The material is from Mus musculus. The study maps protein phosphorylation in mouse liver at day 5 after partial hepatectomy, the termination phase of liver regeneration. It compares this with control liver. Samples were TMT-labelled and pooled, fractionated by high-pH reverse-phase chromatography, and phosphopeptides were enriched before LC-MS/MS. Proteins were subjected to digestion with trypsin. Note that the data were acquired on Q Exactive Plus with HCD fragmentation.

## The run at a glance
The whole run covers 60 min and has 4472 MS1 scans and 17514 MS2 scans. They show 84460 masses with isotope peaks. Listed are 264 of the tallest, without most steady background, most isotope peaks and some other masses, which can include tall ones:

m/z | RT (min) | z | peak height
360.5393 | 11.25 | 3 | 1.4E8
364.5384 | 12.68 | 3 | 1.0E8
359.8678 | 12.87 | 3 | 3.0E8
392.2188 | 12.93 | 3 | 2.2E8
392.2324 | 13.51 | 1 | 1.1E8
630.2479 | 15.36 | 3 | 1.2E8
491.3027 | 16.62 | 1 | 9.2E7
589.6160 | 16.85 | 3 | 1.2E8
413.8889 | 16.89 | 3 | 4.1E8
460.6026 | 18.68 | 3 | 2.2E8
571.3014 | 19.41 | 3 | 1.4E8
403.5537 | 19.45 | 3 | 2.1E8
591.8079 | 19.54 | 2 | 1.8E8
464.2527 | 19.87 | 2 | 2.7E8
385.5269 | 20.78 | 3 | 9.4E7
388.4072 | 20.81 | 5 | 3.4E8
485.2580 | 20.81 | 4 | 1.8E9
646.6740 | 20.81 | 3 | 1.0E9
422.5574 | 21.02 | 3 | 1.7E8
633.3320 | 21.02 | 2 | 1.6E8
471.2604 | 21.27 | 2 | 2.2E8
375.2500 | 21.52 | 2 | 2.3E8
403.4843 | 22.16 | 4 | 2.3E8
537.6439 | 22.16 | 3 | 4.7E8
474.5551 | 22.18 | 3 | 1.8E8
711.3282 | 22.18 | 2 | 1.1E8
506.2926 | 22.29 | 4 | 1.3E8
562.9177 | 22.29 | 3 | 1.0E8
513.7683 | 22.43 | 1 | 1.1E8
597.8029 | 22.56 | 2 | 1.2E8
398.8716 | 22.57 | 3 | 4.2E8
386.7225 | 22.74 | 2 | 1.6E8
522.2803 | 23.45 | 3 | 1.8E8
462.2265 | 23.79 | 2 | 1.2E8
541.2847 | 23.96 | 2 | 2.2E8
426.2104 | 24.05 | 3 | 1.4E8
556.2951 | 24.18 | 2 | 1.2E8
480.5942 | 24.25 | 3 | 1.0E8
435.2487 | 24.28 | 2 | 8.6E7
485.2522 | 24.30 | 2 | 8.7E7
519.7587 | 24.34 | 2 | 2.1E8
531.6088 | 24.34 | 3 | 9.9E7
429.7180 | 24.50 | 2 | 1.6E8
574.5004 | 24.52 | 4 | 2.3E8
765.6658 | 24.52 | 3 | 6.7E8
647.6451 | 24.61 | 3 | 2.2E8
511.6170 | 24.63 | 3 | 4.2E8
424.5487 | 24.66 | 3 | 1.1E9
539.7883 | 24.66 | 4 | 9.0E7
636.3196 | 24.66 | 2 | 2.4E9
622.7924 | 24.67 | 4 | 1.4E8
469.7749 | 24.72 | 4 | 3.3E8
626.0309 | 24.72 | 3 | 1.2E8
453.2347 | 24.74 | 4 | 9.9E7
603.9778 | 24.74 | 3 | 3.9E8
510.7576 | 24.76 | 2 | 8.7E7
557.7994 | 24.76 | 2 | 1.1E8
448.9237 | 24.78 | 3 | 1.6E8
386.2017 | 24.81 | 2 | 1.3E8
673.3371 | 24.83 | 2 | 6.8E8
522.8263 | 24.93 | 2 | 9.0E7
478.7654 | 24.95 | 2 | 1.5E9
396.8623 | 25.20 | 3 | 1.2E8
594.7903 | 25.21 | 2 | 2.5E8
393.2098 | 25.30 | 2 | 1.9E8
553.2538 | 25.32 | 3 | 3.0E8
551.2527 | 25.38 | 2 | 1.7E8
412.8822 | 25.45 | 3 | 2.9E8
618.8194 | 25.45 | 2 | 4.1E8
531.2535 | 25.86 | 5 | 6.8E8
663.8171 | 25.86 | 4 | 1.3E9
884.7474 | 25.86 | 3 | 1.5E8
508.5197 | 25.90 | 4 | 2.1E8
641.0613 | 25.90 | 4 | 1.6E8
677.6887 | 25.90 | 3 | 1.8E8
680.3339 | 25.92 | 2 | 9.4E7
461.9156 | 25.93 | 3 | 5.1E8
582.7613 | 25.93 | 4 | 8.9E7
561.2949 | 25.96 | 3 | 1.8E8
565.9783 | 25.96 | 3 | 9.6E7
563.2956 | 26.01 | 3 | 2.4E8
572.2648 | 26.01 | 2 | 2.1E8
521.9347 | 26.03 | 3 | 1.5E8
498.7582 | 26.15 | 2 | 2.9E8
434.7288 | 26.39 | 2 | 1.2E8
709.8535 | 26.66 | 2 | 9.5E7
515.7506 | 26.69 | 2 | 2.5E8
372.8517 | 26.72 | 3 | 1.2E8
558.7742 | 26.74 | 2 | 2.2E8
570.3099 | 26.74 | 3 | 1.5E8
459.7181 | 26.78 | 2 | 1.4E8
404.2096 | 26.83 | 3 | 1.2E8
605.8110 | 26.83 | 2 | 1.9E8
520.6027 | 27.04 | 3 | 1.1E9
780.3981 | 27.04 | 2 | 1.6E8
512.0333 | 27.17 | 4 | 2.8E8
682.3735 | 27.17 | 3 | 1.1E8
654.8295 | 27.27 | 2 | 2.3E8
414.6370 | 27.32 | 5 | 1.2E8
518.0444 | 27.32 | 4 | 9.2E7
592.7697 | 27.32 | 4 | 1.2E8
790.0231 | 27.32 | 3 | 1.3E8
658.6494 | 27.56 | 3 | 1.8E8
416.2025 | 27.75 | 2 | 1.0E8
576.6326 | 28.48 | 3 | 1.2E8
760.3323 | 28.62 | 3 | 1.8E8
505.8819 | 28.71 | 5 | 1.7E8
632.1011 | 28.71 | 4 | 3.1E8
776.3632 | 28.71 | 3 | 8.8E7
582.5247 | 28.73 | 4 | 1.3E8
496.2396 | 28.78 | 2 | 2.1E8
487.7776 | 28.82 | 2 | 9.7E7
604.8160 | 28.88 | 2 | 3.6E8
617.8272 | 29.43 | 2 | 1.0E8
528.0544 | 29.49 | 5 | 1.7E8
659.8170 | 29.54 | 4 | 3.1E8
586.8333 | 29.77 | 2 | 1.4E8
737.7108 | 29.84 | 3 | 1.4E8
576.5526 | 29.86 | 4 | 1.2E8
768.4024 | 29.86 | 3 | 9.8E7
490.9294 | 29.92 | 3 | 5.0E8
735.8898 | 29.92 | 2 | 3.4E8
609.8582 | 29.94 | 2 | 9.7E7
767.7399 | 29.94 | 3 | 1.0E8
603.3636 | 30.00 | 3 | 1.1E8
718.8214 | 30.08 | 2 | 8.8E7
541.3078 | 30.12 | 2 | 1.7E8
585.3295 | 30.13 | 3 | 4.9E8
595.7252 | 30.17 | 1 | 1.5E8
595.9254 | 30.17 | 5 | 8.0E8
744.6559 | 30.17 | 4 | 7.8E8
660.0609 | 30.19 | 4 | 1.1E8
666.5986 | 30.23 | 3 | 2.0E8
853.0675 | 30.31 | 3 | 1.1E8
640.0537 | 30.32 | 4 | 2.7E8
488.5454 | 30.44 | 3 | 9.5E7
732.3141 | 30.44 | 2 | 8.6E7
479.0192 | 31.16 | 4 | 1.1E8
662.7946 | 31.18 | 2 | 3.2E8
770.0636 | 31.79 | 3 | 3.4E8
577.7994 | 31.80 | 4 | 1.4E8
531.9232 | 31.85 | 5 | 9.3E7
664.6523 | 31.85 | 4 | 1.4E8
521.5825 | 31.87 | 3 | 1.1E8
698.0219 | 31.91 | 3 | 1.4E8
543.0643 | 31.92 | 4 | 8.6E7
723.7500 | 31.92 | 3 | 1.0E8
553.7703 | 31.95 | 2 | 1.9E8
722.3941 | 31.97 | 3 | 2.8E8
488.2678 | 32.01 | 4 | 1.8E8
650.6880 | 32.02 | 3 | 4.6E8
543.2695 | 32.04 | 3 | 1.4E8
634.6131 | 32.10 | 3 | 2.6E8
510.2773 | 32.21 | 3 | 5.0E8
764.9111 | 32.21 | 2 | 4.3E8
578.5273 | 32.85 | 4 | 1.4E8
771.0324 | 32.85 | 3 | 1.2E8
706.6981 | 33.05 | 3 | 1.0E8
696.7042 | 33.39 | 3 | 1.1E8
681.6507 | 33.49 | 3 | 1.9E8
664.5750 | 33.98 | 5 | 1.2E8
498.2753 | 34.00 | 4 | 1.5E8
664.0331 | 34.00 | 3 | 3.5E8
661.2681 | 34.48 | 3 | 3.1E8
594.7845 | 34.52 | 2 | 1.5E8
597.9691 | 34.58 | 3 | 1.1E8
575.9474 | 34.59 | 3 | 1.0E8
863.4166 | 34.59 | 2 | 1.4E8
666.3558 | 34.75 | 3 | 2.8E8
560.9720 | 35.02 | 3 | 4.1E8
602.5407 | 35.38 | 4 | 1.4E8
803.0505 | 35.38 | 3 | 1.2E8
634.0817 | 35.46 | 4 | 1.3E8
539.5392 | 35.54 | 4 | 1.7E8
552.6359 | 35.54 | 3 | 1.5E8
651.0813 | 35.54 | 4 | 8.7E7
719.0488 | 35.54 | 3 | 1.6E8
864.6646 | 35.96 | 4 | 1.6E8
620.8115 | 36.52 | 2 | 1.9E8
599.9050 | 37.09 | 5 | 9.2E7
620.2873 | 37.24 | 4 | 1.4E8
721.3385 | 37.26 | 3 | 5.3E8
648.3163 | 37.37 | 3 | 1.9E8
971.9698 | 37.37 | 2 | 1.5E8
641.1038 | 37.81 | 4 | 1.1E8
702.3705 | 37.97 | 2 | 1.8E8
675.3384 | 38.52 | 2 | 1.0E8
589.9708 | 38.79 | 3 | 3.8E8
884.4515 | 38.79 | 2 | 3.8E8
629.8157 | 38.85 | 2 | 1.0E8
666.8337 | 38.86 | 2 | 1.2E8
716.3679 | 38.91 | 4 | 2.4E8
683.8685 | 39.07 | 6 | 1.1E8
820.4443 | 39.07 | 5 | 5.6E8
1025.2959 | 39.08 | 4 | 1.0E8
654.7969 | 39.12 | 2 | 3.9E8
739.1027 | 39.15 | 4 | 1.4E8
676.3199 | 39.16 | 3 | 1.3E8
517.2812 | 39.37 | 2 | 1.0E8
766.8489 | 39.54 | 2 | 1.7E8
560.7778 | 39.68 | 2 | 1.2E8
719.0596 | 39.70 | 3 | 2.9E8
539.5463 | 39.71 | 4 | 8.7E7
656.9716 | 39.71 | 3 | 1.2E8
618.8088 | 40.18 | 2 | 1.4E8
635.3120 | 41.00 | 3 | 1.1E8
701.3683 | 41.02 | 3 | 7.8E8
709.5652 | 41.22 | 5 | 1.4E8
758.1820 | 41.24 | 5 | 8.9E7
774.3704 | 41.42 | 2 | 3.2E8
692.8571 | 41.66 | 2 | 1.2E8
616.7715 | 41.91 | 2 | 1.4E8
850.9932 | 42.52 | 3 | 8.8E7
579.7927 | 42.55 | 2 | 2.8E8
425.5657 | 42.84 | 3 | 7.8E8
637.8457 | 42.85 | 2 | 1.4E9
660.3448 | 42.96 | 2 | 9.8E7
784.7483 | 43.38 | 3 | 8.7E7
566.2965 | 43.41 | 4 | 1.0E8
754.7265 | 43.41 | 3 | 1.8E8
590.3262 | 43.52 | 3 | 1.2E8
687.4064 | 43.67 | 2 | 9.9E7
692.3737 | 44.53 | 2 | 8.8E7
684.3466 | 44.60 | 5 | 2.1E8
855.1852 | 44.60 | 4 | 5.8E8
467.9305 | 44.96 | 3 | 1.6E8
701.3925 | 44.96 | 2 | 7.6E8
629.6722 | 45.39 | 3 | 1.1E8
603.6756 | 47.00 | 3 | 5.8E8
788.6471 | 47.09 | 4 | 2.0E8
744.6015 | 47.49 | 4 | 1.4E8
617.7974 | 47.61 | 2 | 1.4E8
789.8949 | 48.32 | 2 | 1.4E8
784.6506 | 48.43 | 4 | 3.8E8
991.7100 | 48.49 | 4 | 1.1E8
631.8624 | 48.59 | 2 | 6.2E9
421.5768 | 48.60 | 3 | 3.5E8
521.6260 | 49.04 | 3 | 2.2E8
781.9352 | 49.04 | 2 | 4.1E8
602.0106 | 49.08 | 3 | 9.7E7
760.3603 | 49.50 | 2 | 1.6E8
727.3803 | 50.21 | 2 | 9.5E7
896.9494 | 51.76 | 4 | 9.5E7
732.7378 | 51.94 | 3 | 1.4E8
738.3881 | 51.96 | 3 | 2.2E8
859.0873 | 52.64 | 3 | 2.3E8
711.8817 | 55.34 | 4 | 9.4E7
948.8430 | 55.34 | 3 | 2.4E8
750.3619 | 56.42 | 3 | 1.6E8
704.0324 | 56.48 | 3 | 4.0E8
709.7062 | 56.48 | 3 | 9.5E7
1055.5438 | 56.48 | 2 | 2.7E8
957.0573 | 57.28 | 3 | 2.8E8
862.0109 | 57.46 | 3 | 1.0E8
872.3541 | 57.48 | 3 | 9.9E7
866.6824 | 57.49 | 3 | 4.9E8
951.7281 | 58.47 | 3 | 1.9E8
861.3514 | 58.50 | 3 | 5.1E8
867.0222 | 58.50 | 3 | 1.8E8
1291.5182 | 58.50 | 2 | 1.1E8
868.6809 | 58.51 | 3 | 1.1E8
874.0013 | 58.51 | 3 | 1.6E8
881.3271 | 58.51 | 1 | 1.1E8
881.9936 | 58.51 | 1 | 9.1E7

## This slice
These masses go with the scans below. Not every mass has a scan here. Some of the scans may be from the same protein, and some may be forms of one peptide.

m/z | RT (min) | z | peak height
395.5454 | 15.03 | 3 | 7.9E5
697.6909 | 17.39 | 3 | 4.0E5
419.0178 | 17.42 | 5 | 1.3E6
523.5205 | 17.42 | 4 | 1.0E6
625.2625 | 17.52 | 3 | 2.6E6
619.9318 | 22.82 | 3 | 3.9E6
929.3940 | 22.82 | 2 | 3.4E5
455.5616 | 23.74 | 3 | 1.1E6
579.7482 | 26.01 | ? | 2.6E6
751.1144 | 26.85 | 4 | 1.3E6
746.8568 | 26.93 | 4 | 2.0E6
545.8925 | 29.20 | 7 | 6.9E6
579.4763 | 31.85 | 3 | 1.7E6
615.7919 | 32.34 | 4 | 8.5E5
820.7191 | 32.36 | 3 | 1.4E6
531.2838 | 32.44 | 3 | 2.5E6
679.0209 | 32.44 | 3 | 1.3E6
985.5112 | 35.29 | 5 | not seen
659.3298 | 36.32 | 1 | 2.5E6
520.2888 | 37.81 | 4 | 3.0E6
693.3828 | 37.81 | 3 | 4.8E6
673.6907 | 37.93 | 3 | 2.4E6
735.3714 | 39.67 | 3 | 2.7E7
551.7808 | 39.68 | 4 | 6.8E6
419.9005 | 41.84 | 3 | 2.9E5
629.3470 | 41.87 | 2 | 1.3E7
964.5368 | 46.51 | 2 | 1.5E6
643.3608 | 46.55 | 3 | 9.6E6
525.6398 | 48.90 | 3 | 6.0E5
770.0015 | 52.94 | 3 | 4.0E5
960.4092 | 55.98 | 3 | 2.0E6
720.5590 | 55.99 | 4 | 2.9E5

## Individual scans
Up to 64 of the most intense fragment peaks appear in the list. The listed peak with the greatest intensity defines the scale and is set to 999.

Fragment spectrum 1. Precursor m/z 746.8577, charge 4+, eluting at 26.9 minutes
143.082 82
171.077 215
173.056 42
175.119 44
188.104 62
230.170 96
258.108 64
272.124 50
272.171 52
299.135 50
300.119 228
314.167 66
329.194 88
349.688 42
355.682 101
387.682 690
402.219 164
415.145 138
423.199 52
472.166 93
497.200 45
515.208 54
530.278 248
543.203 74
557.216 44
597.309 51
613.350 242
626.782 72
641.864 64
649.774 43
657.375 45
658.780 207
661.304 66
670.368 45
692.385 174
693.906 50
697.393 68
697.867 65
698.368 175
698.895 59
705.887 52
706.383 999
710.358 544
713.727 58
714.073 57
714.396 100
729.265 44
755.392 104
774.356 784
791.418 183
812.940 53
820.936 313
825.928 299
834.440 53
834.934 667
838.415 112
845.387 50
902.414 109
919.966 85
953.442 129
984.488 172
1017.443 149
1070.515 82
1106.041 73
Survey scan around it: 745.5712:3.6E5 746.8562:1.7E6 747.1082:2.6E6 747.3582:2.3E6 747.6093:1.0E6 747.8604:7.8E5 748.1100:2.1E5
Sequence: (tmt)-GDAGPAGPK(tmt)GEPGS(ph)PGENGAPGQMGPR isolated at M+1 - 45%; alternatively (tmt)-GDAGPAGPK(tmt)GEPGS(ph)PGEN(deam)GAPGQMGPR - 35%
Source protein: Collagen alpha-1(I) chain (Col1a1, P11087), if the peptide is right
Fragment annotation (first sequence):
175.12  y1
272.17  y2
329.19  y3
402.22  b2
530.28  b4
698.37  b6
755.39  b7
670.37  a6
230.17  cleaved tag

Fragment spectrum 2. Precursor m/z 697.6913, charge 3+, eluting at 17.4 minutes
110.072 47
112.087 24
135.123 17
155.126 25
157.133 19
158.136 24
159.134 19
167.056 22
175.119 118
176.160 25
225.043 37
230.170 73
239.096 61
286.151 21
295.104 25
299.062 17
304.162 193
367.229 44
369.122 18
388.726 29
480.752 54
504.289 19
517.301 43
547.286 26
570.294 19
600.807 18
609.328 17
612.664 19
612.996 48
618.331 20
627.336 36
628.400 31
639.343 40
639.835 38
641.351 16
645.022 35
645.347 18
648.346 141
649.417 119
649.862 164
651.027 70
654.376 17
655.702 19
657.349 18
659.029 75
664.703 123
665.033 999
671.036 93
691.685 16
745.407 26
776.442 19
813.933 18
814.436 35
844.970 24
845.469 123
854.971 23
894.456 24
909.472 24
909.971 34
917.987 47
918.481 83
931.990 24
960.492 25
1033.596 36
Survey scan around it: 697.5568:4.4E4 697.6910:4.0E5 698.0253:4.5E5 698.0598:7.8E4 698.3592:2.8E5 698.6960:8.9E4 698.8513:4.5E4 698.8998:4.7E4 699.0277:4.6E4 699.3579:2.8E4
Sequence: (tmt)-HHGK(tmt)DS(ph)DK(tmt)DER - 99%
Source protein: Ras-responsive element-binding protein 1 (Rreb1, Q3UH06)
Fragment annotation:
175.12  y1
304.16  y2
776.44  y4
388.73  y4²⁺
367.23  b1
504.29  b2
1033.60  b5
517.30  b5²⁺
600.81  b6²⁺
894.46  b9²⁺
286.15  y2-H2O
960.49  y6-H3PO4
480.75  y6-H3PO4²⁺
745.41  y9-H3PO4²⁺
813.93  y10-H3PO4²⁺
609.33  b7-H3PO4²⁺
845.47  b9-H3PO4²⁺
665.03  precursor-H3PO4³⁺
691.69  precursor-H2O³⁺
110.07  imm H
112.09  imm R-NH3
230.17  cleaved tag

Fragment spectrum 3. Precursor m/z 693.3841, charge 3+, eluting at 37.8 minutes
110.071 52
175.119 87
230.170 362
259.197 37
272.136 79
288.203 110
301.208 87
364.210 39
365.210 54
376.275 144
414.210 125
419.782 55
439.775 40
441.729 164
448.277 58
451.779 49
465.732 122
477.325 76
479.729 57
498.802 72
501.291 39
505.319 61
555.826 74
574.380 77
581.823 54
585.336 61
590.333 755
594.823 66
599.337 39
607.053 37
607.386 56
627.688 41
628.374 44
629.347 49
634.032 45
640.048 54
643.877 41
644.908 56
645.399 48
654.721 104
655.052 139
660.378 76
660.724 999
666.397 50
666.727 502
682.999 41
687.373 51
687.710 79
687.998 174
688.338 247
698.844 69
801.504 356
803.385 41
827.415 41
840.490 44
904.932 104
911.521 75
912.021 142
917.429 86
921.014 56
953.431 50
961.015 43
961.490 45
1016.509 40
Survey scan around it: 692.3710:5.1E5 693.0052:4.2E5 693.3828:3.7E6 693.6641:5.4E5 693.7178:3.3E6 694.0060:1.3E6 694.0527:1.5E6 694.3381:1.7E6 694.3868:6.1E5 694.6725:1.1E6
Sequence: (tmt)-AFHAALRNS(ph)PINTK(tmt) - 99%
Source protein: Actin-related protein 2/3 complex subunit 5-like protein (Arpc5l, Q9D898)
Fragment annotation:
376.28  y1
477.33  y2
801.50  y5
301.21  b1
448.28  b2
585.34  b3
364.21  b5²⁺
840.49  b6
498.80  b7²⁺
555.83  b8²⁺
590.33  b9-H3PO4²⁺
660.72  precursor-H3PO4³⁺
687.37  precursor-H2O³⁺
687.71  precursor-NH3³⁺
110.07  imm H
230.17  cleaved tag

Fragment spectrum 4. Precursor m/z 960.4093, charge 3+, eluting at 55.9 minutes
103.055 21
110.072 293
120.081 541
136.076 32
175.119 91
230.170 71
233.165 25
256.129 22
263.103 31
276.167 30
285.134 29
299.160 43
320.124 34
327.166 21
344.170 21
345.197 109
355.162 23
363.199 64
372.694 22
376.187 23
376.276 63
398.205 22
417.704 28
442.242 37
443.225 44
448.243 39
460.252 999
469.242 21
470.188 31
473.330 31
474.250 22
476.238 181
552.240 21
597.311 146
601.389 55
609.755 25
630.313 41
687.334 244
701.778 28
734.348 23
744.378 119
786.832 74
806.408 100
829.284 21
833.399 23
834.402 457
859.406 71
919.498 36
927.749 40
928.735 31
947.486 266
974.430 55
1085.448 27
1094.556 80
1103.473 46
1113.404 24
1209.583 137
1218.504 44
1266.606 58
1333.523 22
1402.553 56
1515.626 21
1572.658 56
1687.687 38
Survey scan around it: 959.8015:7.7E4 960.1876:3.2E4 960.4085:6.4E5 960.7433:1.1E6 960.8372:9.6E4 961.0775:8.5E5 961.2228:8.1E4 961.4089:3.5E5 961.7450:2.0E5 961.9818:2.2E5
Sequence: (tmt)-DMPGGFLFDGLS(ph)DDEDDFHPSTR - 99%
Source protein: Ubiquitin-like protein 7 (Ubl7, Q91W67)
Fragment annotation:
175.12  y1
276.17  y2
363.20  y3
460.25  y4
597.31  y5
299.16  y5²⁺
744.38  y6
372.69  y6²⁺
859.41  y7
974.43  y8
1103.47  y9
552.24  y9²⁺
1218.50  y10
609.76  y10²⁺
1333.52  y11
345.20  b1
476.24  b2
630.31  b4
687.33  b5
834.40  b6
947.49  b7
1094.56  b8
1209.58  b9
1266.61  b10
442.24  y4-H2O
443.23  y4-NH3
1402.55  y12-H3PO4
701.78  y12-H3PO4²⁺
1515.63  y13-H3PO4
1572.66  y14-H3PO4
786.83  y14-H3PO4²⁺
1687.69  y15-H3PO4
448.24  a2
806.41  a6
919.50  a7
927.75  precursor-H3PO4³⁺
263.10  internal FD
285.13  internal FH
320.12  internal FDG
376.19  internal LFD
110.07  imm H
120.08  imm F
230.17  cleaved tag

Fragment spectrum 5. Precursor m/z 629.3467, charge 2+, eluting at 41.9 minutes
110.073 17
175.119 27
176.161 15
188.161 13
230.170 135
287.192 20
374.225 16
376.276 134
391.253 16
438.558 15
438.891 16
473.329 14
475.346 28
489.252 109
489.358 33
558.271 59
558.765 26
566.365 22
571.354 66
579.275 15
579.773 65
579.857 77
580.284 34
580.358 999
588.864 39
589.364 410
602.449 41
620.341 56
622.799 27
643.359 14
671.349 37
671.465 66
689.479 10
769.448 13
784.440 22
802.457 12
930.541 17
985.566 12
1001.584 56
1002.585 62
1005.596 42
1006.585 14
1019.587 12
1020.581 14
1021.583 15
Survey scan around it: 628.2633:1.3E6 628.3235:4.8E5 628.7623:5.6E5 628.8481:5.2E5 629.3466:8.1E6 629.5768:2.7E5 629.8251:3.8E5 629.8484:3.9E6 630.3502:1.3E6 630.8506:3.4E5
Sequence: (tmt)-GSDS(ph)LIK(tmt) - 85%; alternatively (tmt)-GSDS(ph)IIK(tmt) - 15%
Source protein: Prohibitin-2 (Phb2, O35129)
Fragment annotation (first sequence):
376.28  y1
489.36  y2
602.45  y3
769.45  y4
287.19  b1
374.23  b2
489.25  b3
671.47  y4-H3PO4
558.27  b4-H3PO4
784.44  b6-H3PO4
580.36  precursor-H3PO4²⁺
620.34  precursor-H2O²⁺
230.17  cleaved tag

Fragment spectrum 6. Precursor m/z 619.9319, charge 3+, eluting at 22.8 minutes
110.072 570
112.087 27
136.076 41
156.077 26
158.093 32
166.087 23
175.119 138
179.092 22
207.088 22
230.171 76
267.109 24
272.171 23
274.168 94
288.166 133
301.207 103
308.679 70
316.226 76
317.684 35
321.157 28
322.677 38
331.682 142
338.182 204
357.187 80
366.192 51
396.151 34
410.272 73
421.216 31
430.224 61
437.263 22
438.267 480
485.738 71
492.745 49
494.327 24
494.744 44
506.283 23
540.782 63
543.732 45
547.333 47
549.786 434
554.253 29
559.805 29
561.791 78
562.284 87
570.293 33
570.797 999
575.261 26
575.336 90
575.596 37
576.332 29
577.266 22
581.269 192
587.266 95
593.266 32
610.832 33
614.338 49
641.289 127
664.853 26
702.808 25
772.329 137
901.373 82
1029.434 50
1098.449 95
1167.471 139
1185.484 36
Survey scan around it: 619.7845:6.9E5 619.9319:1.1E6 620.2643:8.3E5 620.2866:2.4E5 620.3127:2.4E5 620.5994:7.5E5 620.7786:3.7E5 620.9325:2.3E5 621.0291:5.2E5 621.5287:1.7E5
Sequence: (tmt)-AHHSS(ph)QEMSSEYR - 90%; alternatively (tmt)-AHHS(ph)SQEMSSEYR - 10%
Source protein: Ethanolamine-phosphate cytidylyltransferase (Pcyt2, Q922E4)
Fragment annotation (first sequence):
175.12  y1
338.18  y2
554.25  y4
641.29  y5
772.33  y6
901.37  y7
1029.43  y8
301.21  b1
438.27  b2
288.17  b3²⁺
331.68  b4²⁺
543.73  b7²⁺
158.09  y1-NH3
321.16  y2-NH3
1098.45  y9-H3PO4
1185.48  y10-H3PO4
322.68  b4-H2O²⁺
366.19  b5-H3PO4²⁺
430.22  b6-H3PO4²⁺
494.74  b7-H3PO4²⁺
410.27  a2
547.33  a3
587.27  precursor-H3PO4³⁺
110.07  imm H
112.09  imm R-NH3
136.08  imm Y
230.17  cleaved tag

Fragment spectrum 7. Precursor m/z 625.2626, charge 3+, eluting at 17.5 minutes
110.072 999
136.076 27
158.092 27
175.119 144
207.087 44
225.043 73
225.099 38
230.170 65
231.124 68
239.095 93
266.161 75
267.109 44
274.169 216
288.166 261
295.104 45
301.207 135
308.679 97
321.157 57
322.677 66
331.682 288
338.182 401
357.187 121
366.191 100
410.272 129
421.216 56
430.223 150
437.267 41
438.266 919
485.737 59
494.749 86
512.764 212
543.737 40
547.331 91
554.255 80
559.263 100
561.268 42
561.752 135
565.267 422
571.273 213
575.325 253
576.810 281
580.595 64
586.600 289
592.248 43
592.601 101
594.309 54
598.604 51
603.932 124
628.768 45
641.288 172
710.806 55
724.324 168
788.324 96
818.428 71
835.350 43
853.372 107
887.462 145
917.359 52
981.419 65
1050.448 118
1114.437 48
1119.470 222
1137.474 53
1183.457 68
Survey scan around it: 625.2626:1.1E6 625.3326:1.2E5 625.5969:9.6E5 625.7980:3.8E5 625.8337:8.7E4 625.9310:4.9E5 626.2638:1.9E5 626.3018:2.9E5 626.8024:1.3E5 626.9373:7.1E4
Against scan 6, this peptide measures about 15.99 Da heavier. The peaks in common include scan 6's b2, b3²⁺, b4²⁺, b7²⁺, y1, y2, y4 and y5. Shifted by that mass: that scan's y6 to 788.32, y7 to 917.36.
Sequence: (tmt)-AHHSS(ph)QEM(ox)SSEYR - 70%; alternatively (tmt)-AHHS(ph)SQEM(ox)SSEYR - 25%
Source protein: Ethanolamine-phosphate cytidylyltransferase (Pcyt2, Q922E4)
Fragment annotation (first sequence):
175.12  y1
338.18  y2
554.26  y4
641.29  y5
788.32  y6
917.36  y7
301.21  b1
438.27  b2
575.33  b3
288.17  b3²⁺
331.68  b4²⁺
543.74  b7²⁺
158.09  y1-NH3
321.16  y2-NH3
724.32  y6-CH4SO
853.37  y7-CH4SO
1114.44  y9-H3PO4
322.68  b4-H2O²⁺
366.19  b5-H3PO4²⁺
430.22  b6-H3PO4²⁺
494.75  b7-H3PO4²⁺
410.27  a2
547.33  a3
592.60  precursor-H3PO4³⁺
603.93  precursor-CH4SO³⁺
207.09  internal HS-H2O
225.10  internal HS
110.07  imm H
136.08  imm Y
230.17  cleaved tag

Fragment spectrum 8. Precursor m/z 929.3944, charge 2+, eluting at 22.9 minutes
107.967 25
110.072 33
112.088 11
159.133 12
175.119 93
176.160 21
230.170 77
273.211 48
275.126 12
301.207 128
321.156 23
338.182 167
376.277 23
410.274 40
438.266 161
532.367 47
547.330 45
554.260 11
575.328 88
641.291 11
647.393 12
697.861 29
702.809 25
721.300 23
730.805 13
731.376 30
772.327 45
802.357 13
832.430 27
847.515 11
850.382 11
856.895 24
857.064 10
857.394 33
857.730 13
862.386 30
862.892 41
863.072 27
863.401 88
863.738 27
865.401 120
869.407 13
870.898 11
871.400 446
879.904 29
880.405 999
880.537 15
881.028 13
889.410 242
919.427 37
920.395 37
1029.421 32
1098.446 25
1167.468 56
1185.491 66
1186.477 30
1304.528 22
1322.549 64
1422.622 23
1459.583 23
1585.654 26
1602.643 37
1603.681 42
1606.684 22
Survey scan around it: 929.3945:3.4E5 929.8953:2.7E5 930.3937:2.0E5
Same neutral mass as scan 6, at another charge and at about the same time. Shared peaks include that scan's b1, b2, y1, y2, y4, y5, y6 and y8.
Sequence: (tmt)-AHHSS(ph)QEMSSEYR - 80%; alternatively (tmt)-AHHS(ph)SQEMSSEYR - 15%
Source protein: Ethanolamine-phosphate cytidylyltransferase (Pcyt2, Q922E4)
Fragment annotation (first sequence):
175.12  y1
338.18  y2
554.26  y4
641.29  y5
772.33  y6
1029.42  y8
301.21  b1
438.27  b2
575.33  b3
1304.53  b9
321.16  y2-NH3
1098.45  y9-H3PO4
1185.49  y10-H3PO4
1322.55  y11-H3PO4
1459.58  y12-H3PO4
731.38  b5-H3PO4
1422.62  b11-H3PO4
273.21  a1
410.27  a2
547.33  a3
880.41  precursor-H3PO4²⁺
920.40  precursor-H2O²⁺
275.13  internal HH
110.07  imm H
112.09  imm R-NH3
230.17  cleaved tag

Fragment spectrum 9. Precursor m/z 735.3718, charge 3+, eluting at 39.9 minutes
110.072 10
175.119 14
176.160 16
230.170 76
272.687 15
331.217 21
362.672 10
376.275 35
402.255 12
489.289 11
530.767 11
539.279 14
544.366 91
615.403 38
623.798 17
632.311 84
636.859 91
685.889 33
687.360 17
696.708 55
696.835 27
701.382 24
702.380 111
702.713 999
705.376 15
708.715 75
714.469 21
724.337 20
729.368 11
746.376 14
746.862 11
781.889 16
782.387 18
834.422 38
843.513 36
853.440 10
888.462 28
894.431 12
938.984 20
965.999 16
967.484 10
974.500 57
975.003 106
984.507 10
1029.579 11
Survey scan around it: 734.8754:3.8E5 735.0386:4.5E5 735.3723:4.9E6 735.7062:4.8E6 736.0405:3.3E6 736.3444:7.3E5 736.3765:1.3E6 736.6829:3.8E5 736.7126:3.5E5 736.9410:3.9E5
Sequence: (tmt)-TASFS(ph)ESRADEVAPAK(tmt) - 95%
Source protein: ATP-citrate synthase (Acly, Q3V117)
Fragment annotation:
376.28  y1
544.37  y3
272.69  y3²⁺
615.40  y4
714.47  y5
843.51  y6
1029.58  y8
636.86  y10²⁺
701.38  y11²⁺
331.22  b1
402.26  b2
489.29  b3
888.46  y15-H3PO4²⁺
705.38  b5-H3PO4
834.42  b6-H3PO4
539.28  b8-H3PO4²⁺
632.31  b10-H3PO4²⁺
696.84  b11-H3PO4²⁺
746.38  b12-H3PO4²⁺
781.89  b13-H3PO4²⁺
702.71  precursor-H3PO4³⁺
729.37  precursor-H2O³⁺
230.17  cleaved tag
782.39  b13-H3PO4²⁺+i

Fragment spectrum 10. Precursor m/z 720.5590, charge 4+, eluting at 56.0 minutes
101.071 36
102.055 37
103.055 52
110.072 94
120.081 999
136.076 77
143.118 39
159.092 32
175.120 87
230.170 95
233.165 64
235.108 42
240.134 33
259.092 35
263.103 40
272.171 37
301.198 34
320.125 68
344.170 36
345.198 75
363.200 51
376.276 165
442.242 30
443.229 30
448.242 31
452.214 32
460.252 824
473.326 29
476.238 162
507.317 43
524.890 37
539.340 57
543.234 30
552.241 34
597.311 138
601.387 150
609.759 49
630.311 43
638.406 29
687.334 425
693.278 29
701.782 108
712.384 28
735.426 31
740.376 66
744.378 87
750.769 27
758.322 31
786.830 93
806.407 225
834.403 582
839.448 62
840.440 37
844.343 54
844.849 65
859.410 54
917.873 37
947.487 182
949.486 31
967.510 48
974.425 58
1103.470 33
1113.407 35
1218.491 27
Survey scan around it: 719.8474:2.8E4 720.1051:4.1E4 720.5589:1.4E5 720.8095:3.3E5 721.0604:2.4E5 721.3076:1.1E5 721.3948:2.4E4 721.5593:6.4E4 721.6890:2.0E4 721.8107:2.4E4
Same neutral mass as scan 4, in a different charge state and at about the same time. Recurring here: scan 4's y5, y6, y7, y8, y9, y9²⁺, y10 and y10²⁺.
Sequence: (tmt)-DMPGGFLFDGLS(ph)DDEDDFHPSTR - 99%
Source protein: Ubiquitin-like protein 7 (Ubl7, Q91W67)
Fragment annotation:
175.12  y1
363.20  y3
460.25  y4
597.31  y5
744.38  y6
859.41  y7
974.43  y8
1103.47  y9
552.24  y9²⁺
1218.49  y10
609.76  y10²⁺
750.77  y12²⁺
345.20  b1
476.24  b2
630.31  b4
687.33  b5
834.40  b6
947.49  b7
442.24  y4-H2O
443.23  y4-NH3
543.23  y9-H2O²⁺
701.78  y12-H3PO4²⁺
758.32  y13-H3PO4²⁺
786.83  y14-H3PO4²⁺
844.34  y15-H3PO4²⁺
917.87  y16-H3PO4²⁺
448.24  a2
806.41  a6
235.11  internal FD-CO
263.10  internal FD
320.13  internal FDG
102.06  imm E
110.07  imm H
120.08  imm F
230.17  cleaved tag
844.85  y15-H3PO4²⁺+i

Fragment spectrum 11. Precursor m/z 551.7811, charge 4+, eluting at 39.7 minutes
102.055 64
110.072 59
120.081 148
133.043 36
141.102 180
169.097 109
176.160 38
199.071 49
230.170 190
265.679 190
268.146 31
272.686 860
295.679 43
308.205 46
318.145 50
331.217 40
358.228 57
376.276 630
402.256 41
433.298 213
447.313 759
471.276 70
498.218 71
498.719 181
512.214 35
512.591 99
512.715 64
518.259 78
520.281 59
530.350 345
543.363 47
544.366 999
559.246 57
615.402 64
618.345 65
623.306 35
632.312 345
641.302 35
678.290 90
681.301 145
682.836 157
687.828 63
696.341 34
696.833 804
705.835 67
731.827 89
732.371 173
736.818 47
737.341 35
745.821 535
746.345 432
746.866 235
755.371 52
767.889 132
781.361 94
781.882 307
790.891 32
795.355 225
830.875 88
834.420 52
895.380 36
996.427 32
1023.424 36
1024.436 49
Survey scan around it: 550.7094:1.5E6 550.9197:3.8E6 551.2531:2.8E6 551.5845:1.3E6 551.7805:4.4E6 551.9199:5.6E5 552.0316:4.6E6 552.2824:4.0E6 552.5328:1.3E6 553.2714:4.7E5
Same neutral mass as scan 9, at another charge and at about the same time. A modification may sit on another residue here, which would move the fragments between the two sites. Shared peaks include that scan's b1, b2, y1, y3, y3²⁺ and y4.
Sequence: (tmt)-TAS(ph)FSESRADEVAPAK(tmt) - 75%; alternatively (tmt)-TASFS(ph)ESRADEVAPAK(tmt) - 15%
Source protein: ATP-citrate synthase (Acly, Q3V117)
Fragment annotation (first sequence):
376.28  y1
447.31  y2
544.37  y3
272.69  y3²⁺
615.40  y4
308.21  y4²⁺
331.22  b1
402.26  b2
681.30  b10²⁺
745.82  b11²⁺
795.36  b12²⁺
830.88  b13²⁺
471.28  b3-H3PO4
618.35  b4-H3PO4
834.42  b6-H3PO4
632.31  b10-H3PO4²⁺
696.83  b11-H3PO4²⁺
736.82  b11-H2O²⁺
781.88  b13-H3PO4²⁺
141.10  internal AP-CO
169.10  internal AP
102.06  imm E
120.08  imm F
230.17  cleaved tag

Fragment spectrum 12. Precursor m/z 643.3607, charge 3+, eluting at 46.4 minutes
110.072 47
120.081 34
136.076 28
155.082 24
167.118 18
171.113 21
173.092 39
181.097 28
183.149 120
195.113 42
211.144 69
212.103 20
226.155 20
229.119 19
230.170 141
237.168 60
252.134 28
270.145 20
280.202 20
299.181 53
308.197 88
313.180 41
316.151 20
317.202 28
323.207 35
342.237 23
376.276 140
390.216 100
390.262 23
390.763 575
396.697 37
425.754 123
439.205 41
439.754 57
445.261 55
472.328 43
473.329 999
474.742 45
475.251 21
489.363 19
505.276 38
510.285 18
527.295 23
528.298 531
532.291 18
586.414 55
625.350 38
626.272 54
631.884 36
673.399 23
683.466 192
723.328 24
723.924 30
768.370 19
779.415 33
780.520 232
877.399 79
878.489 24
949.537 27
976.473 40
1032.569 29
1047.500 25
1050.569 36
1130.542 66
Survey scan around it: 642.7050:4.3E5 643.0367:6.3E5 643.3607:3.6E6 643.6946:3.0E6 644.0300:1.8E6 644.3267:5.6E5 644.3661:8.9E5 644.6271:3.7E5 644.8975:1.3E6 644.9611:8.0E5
Sequence: (tmt)-SQT(ph)PPGVATPPIPK(tmt) - 99%
Source protein: Mediator of RNA polymerase II transcription subunit 1 (Med1, Q925J9)
Fragment annotation:
376.28  y1
473.33  y2
237.17  y2²⁺
586.41  y3
683.47  y4
342.24  y4²⁺
780.52  y5
390.76  y5²⁺
317.20  b1
445.26  b2
626.27  b3
723.33  b4
877.40  b6
976.47  b7
1047.50  b8
528.30  b3-H3PO4
625.35  b4-H3PO4
878.49  b7-H3PO4
949.54  b8-H3PO4
1050.57  b9-H3PO4
1130.54  b9-H2O
155.08  internal PG
167.12  internal PP-CO
171.11  internal VA
173.09  internal AT
183.15  internal PI-CO
195.11  internal PP
211.14  internal PI
252.13  internal PPG
270.15  internal ATP
308.20  internal PPI
230.17  cleaved tag

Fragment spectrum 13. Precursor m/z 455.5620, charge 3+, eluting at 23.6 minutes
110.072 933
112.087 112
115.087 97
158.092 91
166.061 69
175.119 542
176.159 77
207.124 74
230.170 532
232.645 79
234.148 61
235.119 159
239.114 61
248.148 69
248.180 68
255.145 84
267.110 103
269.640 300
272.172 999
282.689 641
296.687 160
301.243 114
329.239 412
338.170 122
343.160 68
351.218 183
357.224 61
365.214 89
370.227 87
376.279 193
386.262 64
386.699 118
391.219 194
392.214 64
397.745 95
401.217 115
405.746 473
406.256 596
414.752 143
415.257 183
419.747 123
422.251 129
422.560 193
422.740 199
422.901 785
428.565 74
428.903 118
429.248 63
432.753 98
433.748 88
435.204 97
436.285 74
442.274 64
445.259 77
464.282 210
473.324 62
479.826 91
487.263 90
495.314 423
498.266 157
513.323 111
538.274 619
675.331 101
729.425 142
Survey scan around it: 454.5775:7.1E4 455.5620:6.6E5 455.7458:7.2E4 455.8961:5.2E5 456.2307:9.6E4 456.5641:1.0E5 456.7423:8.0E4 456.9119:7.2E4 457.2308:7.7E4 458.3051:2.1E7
Sequence: (tmt)-VPS(ph)PHHEPR - 99%
Source protein: Inactive rhomboid protein 1 (Rhbdf1, Q6PIX5)
Fragment annotation:
175.12  y1
272.17  y2
401.22  y3
538.27  y4
269.64  y4²⁺
675.33  y5
338.17  y5²⁺
386.70  y6²⁺
329.24  b1
158.09  y1-NH3
255.15  y2-NH3
495.31  b3-H3PO4
729.43  b5-H3PO4
365.21  b5-H3PO4²⁺
433.75  b6-H3PO4²⁺
498.27  b7-H3PO4²⁺
301.24  a1
422.90  precursor-H3PO4³⁺
207.12  internal PH-CO
235.12  internal PH
239.11  internal HE-CO
267.11  internal HE
110.07  imm H
112.09  imm R-NH3
230.17  cleaved tag

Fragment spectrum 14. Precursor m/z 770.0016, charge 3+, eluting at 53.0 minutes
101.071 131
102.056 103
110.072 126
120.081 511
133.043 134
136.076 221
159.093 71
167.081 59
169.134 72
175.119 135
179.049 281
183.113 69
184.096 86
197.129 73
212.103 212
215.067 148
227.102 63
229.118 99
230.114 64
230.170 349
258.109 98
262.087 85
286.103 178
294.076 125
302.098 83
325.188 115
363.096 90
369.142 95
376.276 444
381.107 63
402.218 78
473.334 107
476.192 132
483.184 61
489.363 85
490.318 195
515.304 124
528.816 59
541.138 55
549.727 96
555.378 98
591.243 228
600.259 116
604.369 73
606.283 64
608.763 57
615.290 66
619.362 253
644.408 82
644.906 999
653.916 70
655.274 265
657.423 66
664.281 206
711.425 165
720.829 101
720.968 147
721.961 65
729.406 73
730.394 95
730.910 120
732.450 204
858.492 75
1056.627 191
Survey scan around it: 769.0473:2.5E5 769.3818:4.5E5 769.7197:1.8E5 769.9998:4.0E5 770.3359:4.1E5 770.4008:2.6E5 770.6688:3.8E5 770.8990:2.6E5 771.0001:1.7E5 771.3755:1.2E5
Sequence: (tmt)-SGHSS(ph)GEFTQILLTC(cam)SDC(cam) - 40%; alternatively (tmt)-SGHS(ph)SGEFTQILLTC(cam)SDC(cam) - 35%; alternatively (tmt)-S(ph)GHSSGEFTQILLTC(cam)SDC(cam) - 20%
Source protein: Stimulated by retinoic acid gene 6 protein-like (Stra6l, Q9DBN1)
Fragment annotation (first sequence):
179.05  y1
294.08  y2
381.11  y3
541.14  y4
476.19  b7²⁺
549.73  b8²⁺
664.28  b10²⁺
720.83  b11²⁺
363.10  y3-H2O
591.24  b9-H2O²⁺
615.29  b10-H3PO4²⁺
655.27  b10-H2O²⁺
101.07  imm Q
102.06  imm E
110.07  imm H
120.08  imm F
133.04  imm C(cam)
230.17  cleaved tag

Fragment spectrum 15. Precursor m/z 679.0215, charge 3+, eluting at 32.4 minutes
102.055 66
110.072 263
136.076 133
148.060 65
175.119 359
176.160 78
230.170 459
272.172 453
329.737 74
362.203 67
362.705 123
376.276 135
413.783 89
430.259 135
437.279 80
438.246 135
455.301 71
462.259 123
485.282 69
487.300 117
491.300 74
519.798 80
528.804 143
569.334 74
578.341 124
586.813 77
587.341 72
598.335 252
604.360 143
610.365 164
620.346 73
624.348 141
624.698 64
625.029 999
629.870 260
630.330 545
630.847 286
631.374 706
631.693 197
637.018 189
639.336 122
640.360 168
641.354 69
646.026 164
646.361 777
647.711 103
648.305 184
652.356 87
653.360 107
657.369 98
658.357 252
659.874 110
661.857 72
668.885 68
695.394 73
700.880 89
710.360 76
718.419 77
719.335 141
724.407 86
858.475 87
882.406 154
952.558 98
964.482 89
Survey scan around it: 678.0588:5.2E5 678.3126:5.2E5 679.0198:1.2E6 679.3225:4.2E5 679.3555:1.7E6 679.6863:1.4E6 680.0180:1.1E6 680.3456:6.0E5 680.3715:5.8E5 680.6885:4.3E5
Sequence: (tmt)-AK(tmt)PAM(ox)PQDSVPS(ph)PR - 98%
Source protein: ATP-citrate synthase (Acly, Q3V117)
Fragment annotation:
175.12  y1
272.17  y2
329.74  b2²⁺
413.78  b4²⁺
487.30  b5²⁺
657.37  b8²⁺
700.88  b9²⁺
438.25  y4-H3PO4
624.35  y6-H3PO4
964.48  y9-H3PO4
646.36  precursor-H3PO4³⁺
230.17  cleaved tag

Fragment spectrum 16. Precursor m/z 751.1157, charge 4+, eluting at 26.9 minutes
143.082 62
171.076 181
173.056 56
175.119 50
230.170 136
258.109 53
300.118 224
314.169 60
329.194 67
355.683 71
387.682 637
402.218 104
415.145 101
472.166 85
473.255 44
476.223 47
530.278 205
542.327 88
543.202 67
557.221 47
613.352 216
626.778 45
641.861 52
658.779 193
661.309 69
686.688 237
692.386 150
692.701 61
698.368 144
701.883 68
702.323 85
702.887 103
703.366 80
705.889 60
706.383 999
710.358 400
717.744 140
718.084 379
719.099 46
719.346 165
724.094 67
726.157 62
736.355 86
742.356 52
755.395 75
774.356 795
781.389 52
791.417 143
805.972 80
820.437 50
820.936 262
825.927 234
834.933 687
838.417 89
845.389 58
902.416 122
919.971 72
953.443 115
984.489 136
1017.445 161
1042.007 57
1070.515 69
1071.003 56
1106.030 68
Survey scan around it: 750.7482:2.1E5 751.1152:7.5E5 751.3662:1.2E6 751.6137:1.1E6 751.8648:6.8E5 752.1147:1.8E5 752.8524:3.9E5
Sequence: (tmt)-GDAGPAGP(ox)K(tmt)GEPGS(ph)PGENGAPGQMGPR isolated at M+2 - 70%
Source protein: Collagen alpha-1(I) chain (Col1a1, P11087), if the peptide is right
Fragment annotation:
175.12  y1
329.19  y3
402.22  b2
473.26  b3
530.28  b4
698.37  b6
755.40  b7
613.35  b9²⁺
641.86  b10²⁺
706.38  b11²⁺
230.17  cleaved tag

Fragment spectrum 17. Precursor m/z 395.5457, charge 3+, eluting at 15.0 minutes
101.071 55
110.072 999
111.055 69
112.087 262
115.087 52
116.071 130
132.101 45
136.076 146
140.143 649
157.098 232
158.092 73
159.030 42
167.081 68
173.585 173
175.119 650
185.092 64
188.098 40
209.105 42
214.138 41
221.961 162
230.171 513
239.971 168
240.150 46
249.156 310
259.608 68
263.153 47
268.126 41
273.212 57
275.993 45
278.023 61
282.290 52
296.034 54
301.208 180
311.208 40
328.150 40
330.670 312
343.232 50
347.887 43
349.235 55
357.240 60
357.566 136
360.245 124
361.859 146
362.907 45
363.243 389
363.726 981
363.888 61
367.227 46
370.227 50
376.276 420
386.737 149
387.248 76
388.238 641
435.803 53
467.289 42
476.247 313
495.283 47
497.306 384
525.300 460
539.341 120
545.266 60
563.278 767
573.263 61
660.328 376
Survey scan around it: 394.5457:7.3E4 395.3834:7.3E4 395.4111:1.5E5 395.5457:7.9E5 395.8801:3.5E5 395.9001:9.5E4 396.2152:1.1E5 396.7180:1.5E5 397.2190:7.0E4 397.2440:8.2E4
Sequence: (tmt)-ASHPSTAER - 99%
Source protein: Mannosyl-oligosaccharide glucosidase (Mogs, Q80UM7)
Fragment annotation:
175.12  y1
476.25  y4
563.28  y5
660.33  y6
330.67  y6²⁺
301.21  b1
388.24  b2
525.30  b3
263.15  b3²⁺
158.09  y1-NH3
545.27  y5-H2O
370.23  b2-H2O
273.21  a1
360.25  a2
497.31  a3
157.10  internal PS-CO
167.08  internal PS-H2O
185.09  internal PS
110.07  imm H
112.09  imm R-NH3
230.17  cleaved tag

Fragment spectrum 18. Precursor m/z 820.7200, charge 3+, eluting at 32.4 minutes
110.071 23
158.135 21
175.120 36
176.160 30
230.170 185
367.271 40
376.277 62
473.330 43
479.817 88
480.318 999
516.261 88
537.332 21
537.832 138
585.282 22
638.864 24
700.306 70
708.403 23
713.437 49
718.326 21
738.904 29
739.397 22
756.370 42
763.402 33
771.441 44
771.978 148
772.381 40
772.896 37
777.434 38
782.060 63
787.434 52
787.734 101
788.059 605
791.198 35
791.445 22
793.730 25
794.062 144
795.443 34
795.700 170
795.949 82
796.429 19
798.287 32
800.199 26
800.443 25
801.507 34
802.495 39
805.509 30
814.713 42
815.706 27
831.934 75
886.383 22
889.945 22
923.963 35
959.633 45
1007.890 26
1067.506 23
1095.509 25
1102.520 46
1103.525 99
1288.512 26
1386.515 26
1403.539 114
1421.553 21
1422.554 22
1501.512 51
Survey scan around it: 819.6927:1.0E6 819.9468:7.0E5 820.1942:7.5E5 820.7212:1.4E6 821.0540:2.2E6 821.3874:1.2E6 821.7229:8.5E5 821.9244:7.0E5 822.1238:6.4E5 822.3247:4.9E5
Sequence: (tmt)-GNDS(ph)DGEAESDDPEK(tmt)K(tmt) - 99%
Source protein: Vacuolar protein sorting-associated protein 4B (Vps4b, P46467)
Fragment annotation:
376.28  y1
367.27  y2²⁺
959.63  y4
480.32  y4²⁺
537.83  y5²⁺
638.86  y7²⁺
738.90  y9²⁺
831.93  y11²⁺
516.26  b3
798.29  b5
1501.51  b12
923.96  y13-H3PO4²⁺
585.28  b4-H3PO4
700.31  b5-H3PO4
886.38  b7-H3PO4
1288.51  b11-H3PO4
1403.54  b12-H3PO4
788.06  precursor-H3PO4³⁺
814.71  precursor-H2O³⁺
230.17  cleaved tag

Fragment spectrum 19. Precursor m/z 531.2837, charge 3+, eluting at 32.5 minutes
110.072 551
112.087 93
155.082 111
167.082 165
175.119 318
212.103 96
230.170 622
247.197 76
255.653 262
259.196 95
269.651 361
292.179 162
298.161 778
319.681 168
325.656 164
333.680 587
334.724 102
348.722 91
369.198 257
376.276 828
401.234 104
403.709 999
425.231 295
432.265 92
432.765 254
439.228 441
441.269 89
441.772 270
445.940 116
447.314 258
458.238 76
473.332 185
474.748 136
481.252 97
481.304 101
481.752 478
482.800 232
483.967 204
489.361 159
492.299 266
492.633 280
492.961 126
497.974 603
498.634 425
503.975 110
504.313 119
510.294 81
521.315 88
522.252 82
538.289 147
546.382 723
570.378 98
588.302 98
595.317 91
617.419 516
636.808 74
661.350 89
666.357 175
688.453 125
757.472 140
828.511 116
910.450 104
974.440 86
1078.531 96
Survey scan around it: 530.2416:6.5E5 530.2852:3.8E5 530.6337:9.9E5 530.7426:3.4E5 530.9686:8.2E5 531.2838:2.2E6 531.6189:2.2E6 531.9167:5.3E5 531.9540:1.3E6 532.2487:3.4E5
Sequence: (tmt)-NGHGAAS(ph)AAGLK(tmt) - 99%
Source protein: Ethanolamine-phosphate cytidylyltransferase (Pcyt2, Q922E4)
Fragment annotation:
376.28  y1
489.36  y2
546.38  y3
617.42  y4
688.45  y5
401.23  b2
538.29  b3
269.65  b3²⁺
595.32  b4
298.16  b4²⁺
666.36  b5
333.68  b5²⁺
369.20  b6²⁺
757.47  y6-H3PO4
828.51  y7-H3PO4
403.71  b7-H3PO4²⁺
439.23  b8-H3PO4²⁺
474.75  b9-H3PO4²⁺
510.29  a3
110.07  imm H
230.17  cleaved tag

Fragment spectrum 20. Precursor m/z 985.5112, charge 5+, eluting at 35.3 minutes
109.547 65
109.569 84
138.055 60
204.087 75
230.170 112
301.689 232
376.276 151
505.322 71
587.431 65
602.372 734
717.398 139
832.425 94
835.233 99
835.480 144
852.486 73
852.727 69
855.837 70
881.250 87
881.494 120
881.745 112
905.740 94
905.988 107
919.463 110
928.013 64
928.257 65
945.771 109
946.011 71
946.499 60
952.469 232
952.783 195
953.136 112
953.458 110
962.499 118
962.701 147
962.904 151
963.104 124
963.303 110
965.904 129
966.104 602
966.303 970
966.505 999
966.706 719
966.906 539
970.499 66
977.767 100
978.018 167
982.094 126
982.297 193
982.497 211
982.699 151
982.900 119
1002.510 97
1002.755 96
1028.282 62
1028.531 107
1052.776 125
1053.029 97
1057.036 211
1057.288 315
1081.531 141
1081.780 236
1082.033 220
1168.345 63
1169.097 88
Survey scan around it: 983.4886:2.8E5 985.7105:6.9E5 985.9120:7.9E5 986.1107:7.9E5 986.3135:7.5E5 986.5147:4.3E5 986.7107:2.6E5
Sequence: (tmt)-K(tmt)PQK(tmt)PVK(tmt)EEQS(ph)GPVDEK(tmt)GNDSDGEAESDDPEK(tmt) - 30%; alternatively (tmt)-K(tmt)PQK(tmt)PVK(tmt)EEQSGPVDEK(tmt)GNDS(ph)DGEAESDDPEK(tmt) - 25%
Source protein: Vacuolar protein sorting-associated protein 4B (Vps4b, P46467), if the peptide is right
Fragment annotation (first sequence):
376.28  y1
505.32  y2
602.37  y3
301.69  y3²⁺
717.40  y4
832.43  y5
919.46  y6
587.43  b1
230.17  cleaved tag

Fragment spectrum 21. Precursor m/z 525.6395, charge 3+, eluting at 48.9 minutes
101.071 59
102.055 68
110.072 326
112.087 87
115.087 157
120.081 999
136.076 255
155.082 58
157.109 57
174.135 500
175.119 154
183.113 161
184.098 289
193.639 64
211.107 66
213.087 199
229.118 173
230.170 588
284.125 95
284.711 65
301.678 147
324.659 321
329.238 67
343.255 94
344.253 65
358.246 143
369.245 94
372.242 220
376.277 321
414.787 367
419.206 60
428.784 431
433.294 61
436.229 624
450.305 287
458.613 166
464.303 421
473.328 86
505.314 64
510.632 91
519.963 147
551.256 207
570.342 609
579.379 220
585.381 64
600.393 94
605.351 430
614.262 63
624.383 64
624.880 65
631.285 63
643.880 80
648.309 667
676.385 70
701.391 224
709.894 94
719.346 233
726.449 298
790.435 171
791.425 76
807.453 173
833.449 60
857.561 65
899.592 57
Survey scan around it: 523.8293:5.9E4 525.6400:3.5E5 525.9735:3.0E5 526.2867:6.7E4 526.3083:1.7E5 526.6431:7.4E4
Sequence: unknown

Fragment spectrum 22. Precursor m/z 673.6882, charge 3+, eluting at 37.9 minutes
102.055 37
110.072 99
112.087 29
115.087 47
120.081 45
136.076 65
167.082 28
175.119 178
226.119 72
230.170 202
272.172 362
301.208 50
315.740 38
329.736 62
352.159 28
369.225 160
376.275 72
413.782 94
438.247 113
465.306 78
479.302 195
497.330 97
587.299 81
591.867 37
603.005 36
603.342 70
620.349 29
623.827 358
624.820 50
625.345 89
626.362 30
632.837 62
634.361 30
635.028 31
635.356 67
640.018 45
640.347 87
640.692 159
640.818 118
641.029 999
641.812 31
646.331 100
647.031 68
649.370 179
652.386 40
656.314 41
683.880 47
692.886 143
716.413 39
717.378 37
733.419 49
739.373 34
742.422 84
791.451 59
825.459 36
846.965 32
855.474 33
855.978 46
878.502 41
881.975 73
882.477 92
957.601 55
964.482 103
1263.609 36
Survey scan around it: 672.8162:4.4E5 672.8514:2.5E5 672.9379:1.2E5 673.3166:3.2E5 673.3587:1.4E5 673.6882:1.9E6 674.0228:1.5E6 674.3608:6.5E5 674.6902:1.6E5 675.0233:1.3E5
Relative to scan 15, this peptide measures about 16.00 Da lighter. Recurring here: scan 15's b2²⁺, b4²⁺, y1 and y2. Shifted by that mass, divided by the ion's charge: that scan's b5²⁺ to 479.30, b8²⁺ to 649.37, b9²⁺ to 692.89.
Sequence: (tmt)-AK(tmt)PAMPQDSVPS(ph)PR - 98%
Source protein: ATP-citrate synthase (Acly, Q3V117)
Fragment annotation:
175.12  y1
272.17  y2
301.21  b1
329.74  b2²⁺
413.78  b4²⁺
957.60  b5
479.30  b5²⁺
649.37  b8²⁺
692.89  b9²⁺
742.42  b10²⁺
438.25  y4-H3PO4
739.37  y7-H3PO4
964.48  y9-H3PO4
1263.61  y12-H3PO4
683.88  b9-H2O²⁺
733.42  b10-H2O²⁺
825.46  b12-H3PO4²⁺
641.03  precursor-H3PO4³⁺
226.12  internal PQ
112.09  imm R-NH3
230.17  cleaved tag

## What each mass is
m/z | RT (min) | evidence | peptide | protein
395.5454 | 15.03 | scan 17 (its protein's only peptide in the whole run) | (tmt)-ASHPSTAER | Mogs (rests on one peptide)
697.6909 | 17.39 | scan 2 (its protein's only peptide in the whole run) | (tmt)-HHGK(tmt)DS(ph)DK(tmt)DER | Rreb1 (rests on one peptide)
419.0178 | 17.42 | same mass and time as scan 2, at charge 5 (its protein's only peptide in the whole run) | (tmt)-HHGK(tmt)DS(ph)DK(tmt)DER | Rreb1 (rests on one peptide)
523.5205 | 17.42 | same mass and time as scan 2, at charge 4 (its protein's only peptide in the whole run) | (tmt)-HHGK(tmt)DS(ph)DK(tmt)DER | Rreb1 (rests on one peptide)
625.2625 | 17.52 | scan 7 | (tmt)-AHHSS(ph)QEM(ox)SSEYR (site uncertain) | Pcyt2
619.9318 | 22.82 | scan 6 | (tmt)-AHHSS(ph)QEMSSEYR (site uncertain) | Pcyt2
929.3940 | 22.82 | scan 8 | (tmt)-AHHSS(ph)QEMSSEYR (site uncertain) | Pcyt2
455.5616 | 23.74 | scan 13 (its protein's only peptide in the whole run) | (tmt)-VPS(ph)PHHEPR | Rhbdf1 (rests on one peptide)
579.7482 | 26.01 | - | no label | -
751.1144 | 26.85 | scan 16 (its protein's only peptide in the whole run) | (tmt)-GDAGPAGP(ox)K(tmt)GEPGS(ph)PGENGAPGQMGPR isolated at M+2 (uncertain) | Col1a1, if the peptide is right (rests on one peptide)
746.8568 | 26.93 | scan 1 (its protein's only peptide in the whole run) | (tmt)-GDAGPAGPK(tmt)GEPGS(ph)PGENGAPGQMGPR isolated at M+1 (only a guess) | Col1a1, if the peptide is right (rests on one peptide)
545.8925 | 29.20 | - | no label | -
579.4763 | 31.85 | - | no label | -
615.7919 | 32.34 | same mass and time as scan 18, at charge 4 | (tmt)-GNDS(ph)DGEAESDDPEK(tmt)K(tmt) | Vps4b
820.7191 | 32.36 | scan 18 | (tmt)-GNDS(ph)DGEAESDDPEK(tmt)K(tmt) | Vps4b
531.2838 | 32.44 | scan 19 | (tmt)-NGHGAAS(ph)AAGLK(tmt) | Pcyt2
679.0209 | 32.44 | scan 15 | (tmt)-AK(tmt)PAM(ox)PQDSVPS(ph)PR | Acly
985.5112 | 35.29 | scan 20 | (tmt)-K(tmt)PQK(tmt)PVK(tmt)EEQS(ph)GPVDEK(tmt)GNDSDGEAESDDPEK(tmt) (only a guess) | Vps4b, if the peptide is right
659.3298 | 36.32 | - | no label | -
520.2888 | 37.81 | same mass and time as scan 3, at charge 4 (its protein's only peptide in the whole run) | (tmt)-AFHAALRNS(ph)PINTK(tmt) | Arpc5l (rests on one peptide)
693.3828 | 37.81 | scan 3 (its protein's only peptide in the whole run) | (tmt)-AFHAALRNS(ph)PINTK(tmt) | Arpc5l (rests on one peptide)
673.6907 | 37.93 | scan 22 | (tmt)-AK(tmt)PAMPQDSVPS(ph)PR | Acly
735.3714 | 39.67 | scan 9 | (tmt)-TASFS(ph)ESRADEVAPAK(tmt) | Acly
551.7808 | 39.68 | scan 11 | (tmt)-TAS(ph)FSESRADEVAPAK(tmt) (site uncertain) | Acly
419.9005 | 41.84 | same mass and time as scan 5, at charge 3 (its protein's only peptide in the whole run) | (tmt)-GSDS(ph)LIK(tmt) | Phb2 (rests on one peptide)
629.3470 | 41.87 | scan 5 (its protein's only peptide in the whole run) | (tmt)-GSDS(ph)LIK(tmt) | Phb2 (rests on one peptide)
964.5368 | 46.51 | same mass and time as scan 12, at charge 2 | (tmt)-SQT(ph)PPGVATPPIPK(tmt) | Med1
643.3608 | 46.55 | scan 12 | (tmt)-SQT(ph)PPGVATPPIPK(tmt) | Med1
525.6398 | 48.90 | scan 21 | no label | -
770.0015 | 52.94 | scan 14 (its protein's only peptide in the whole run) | (tmt)-SGHSS(ph)GEFTQILLTC(cam)SDC(cam) (site uncertain) | Stra6l (rests on one peptide)
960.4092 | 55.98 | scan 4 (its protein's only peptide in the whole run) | (tmt)-DMPGGFLFDGLS(ph)DDEDDFHPSTR | Ubl7 (rests on one peptide)
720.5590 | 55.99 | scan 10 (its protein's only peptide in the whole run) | (tmt)-DMPGGFLFDGLS(ph)DDEDDFHPSTR | Ubl7 (rests on one peptide)

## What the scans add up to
- Scans 6, 7, 8 and 19: 2 peptides of Ethanolamine-phosphate cytidylyltransferase (Pcyt2, Q922E4). These scans cover residues 4-15 and 159-171 of its 404 residues.
- Scans 9, 11, 15 and 22: 2 peptides of ATP-citrate synthase (Acly, Q3V117). These scans cover residues 453-468 and 470-483 of its 1101 residues.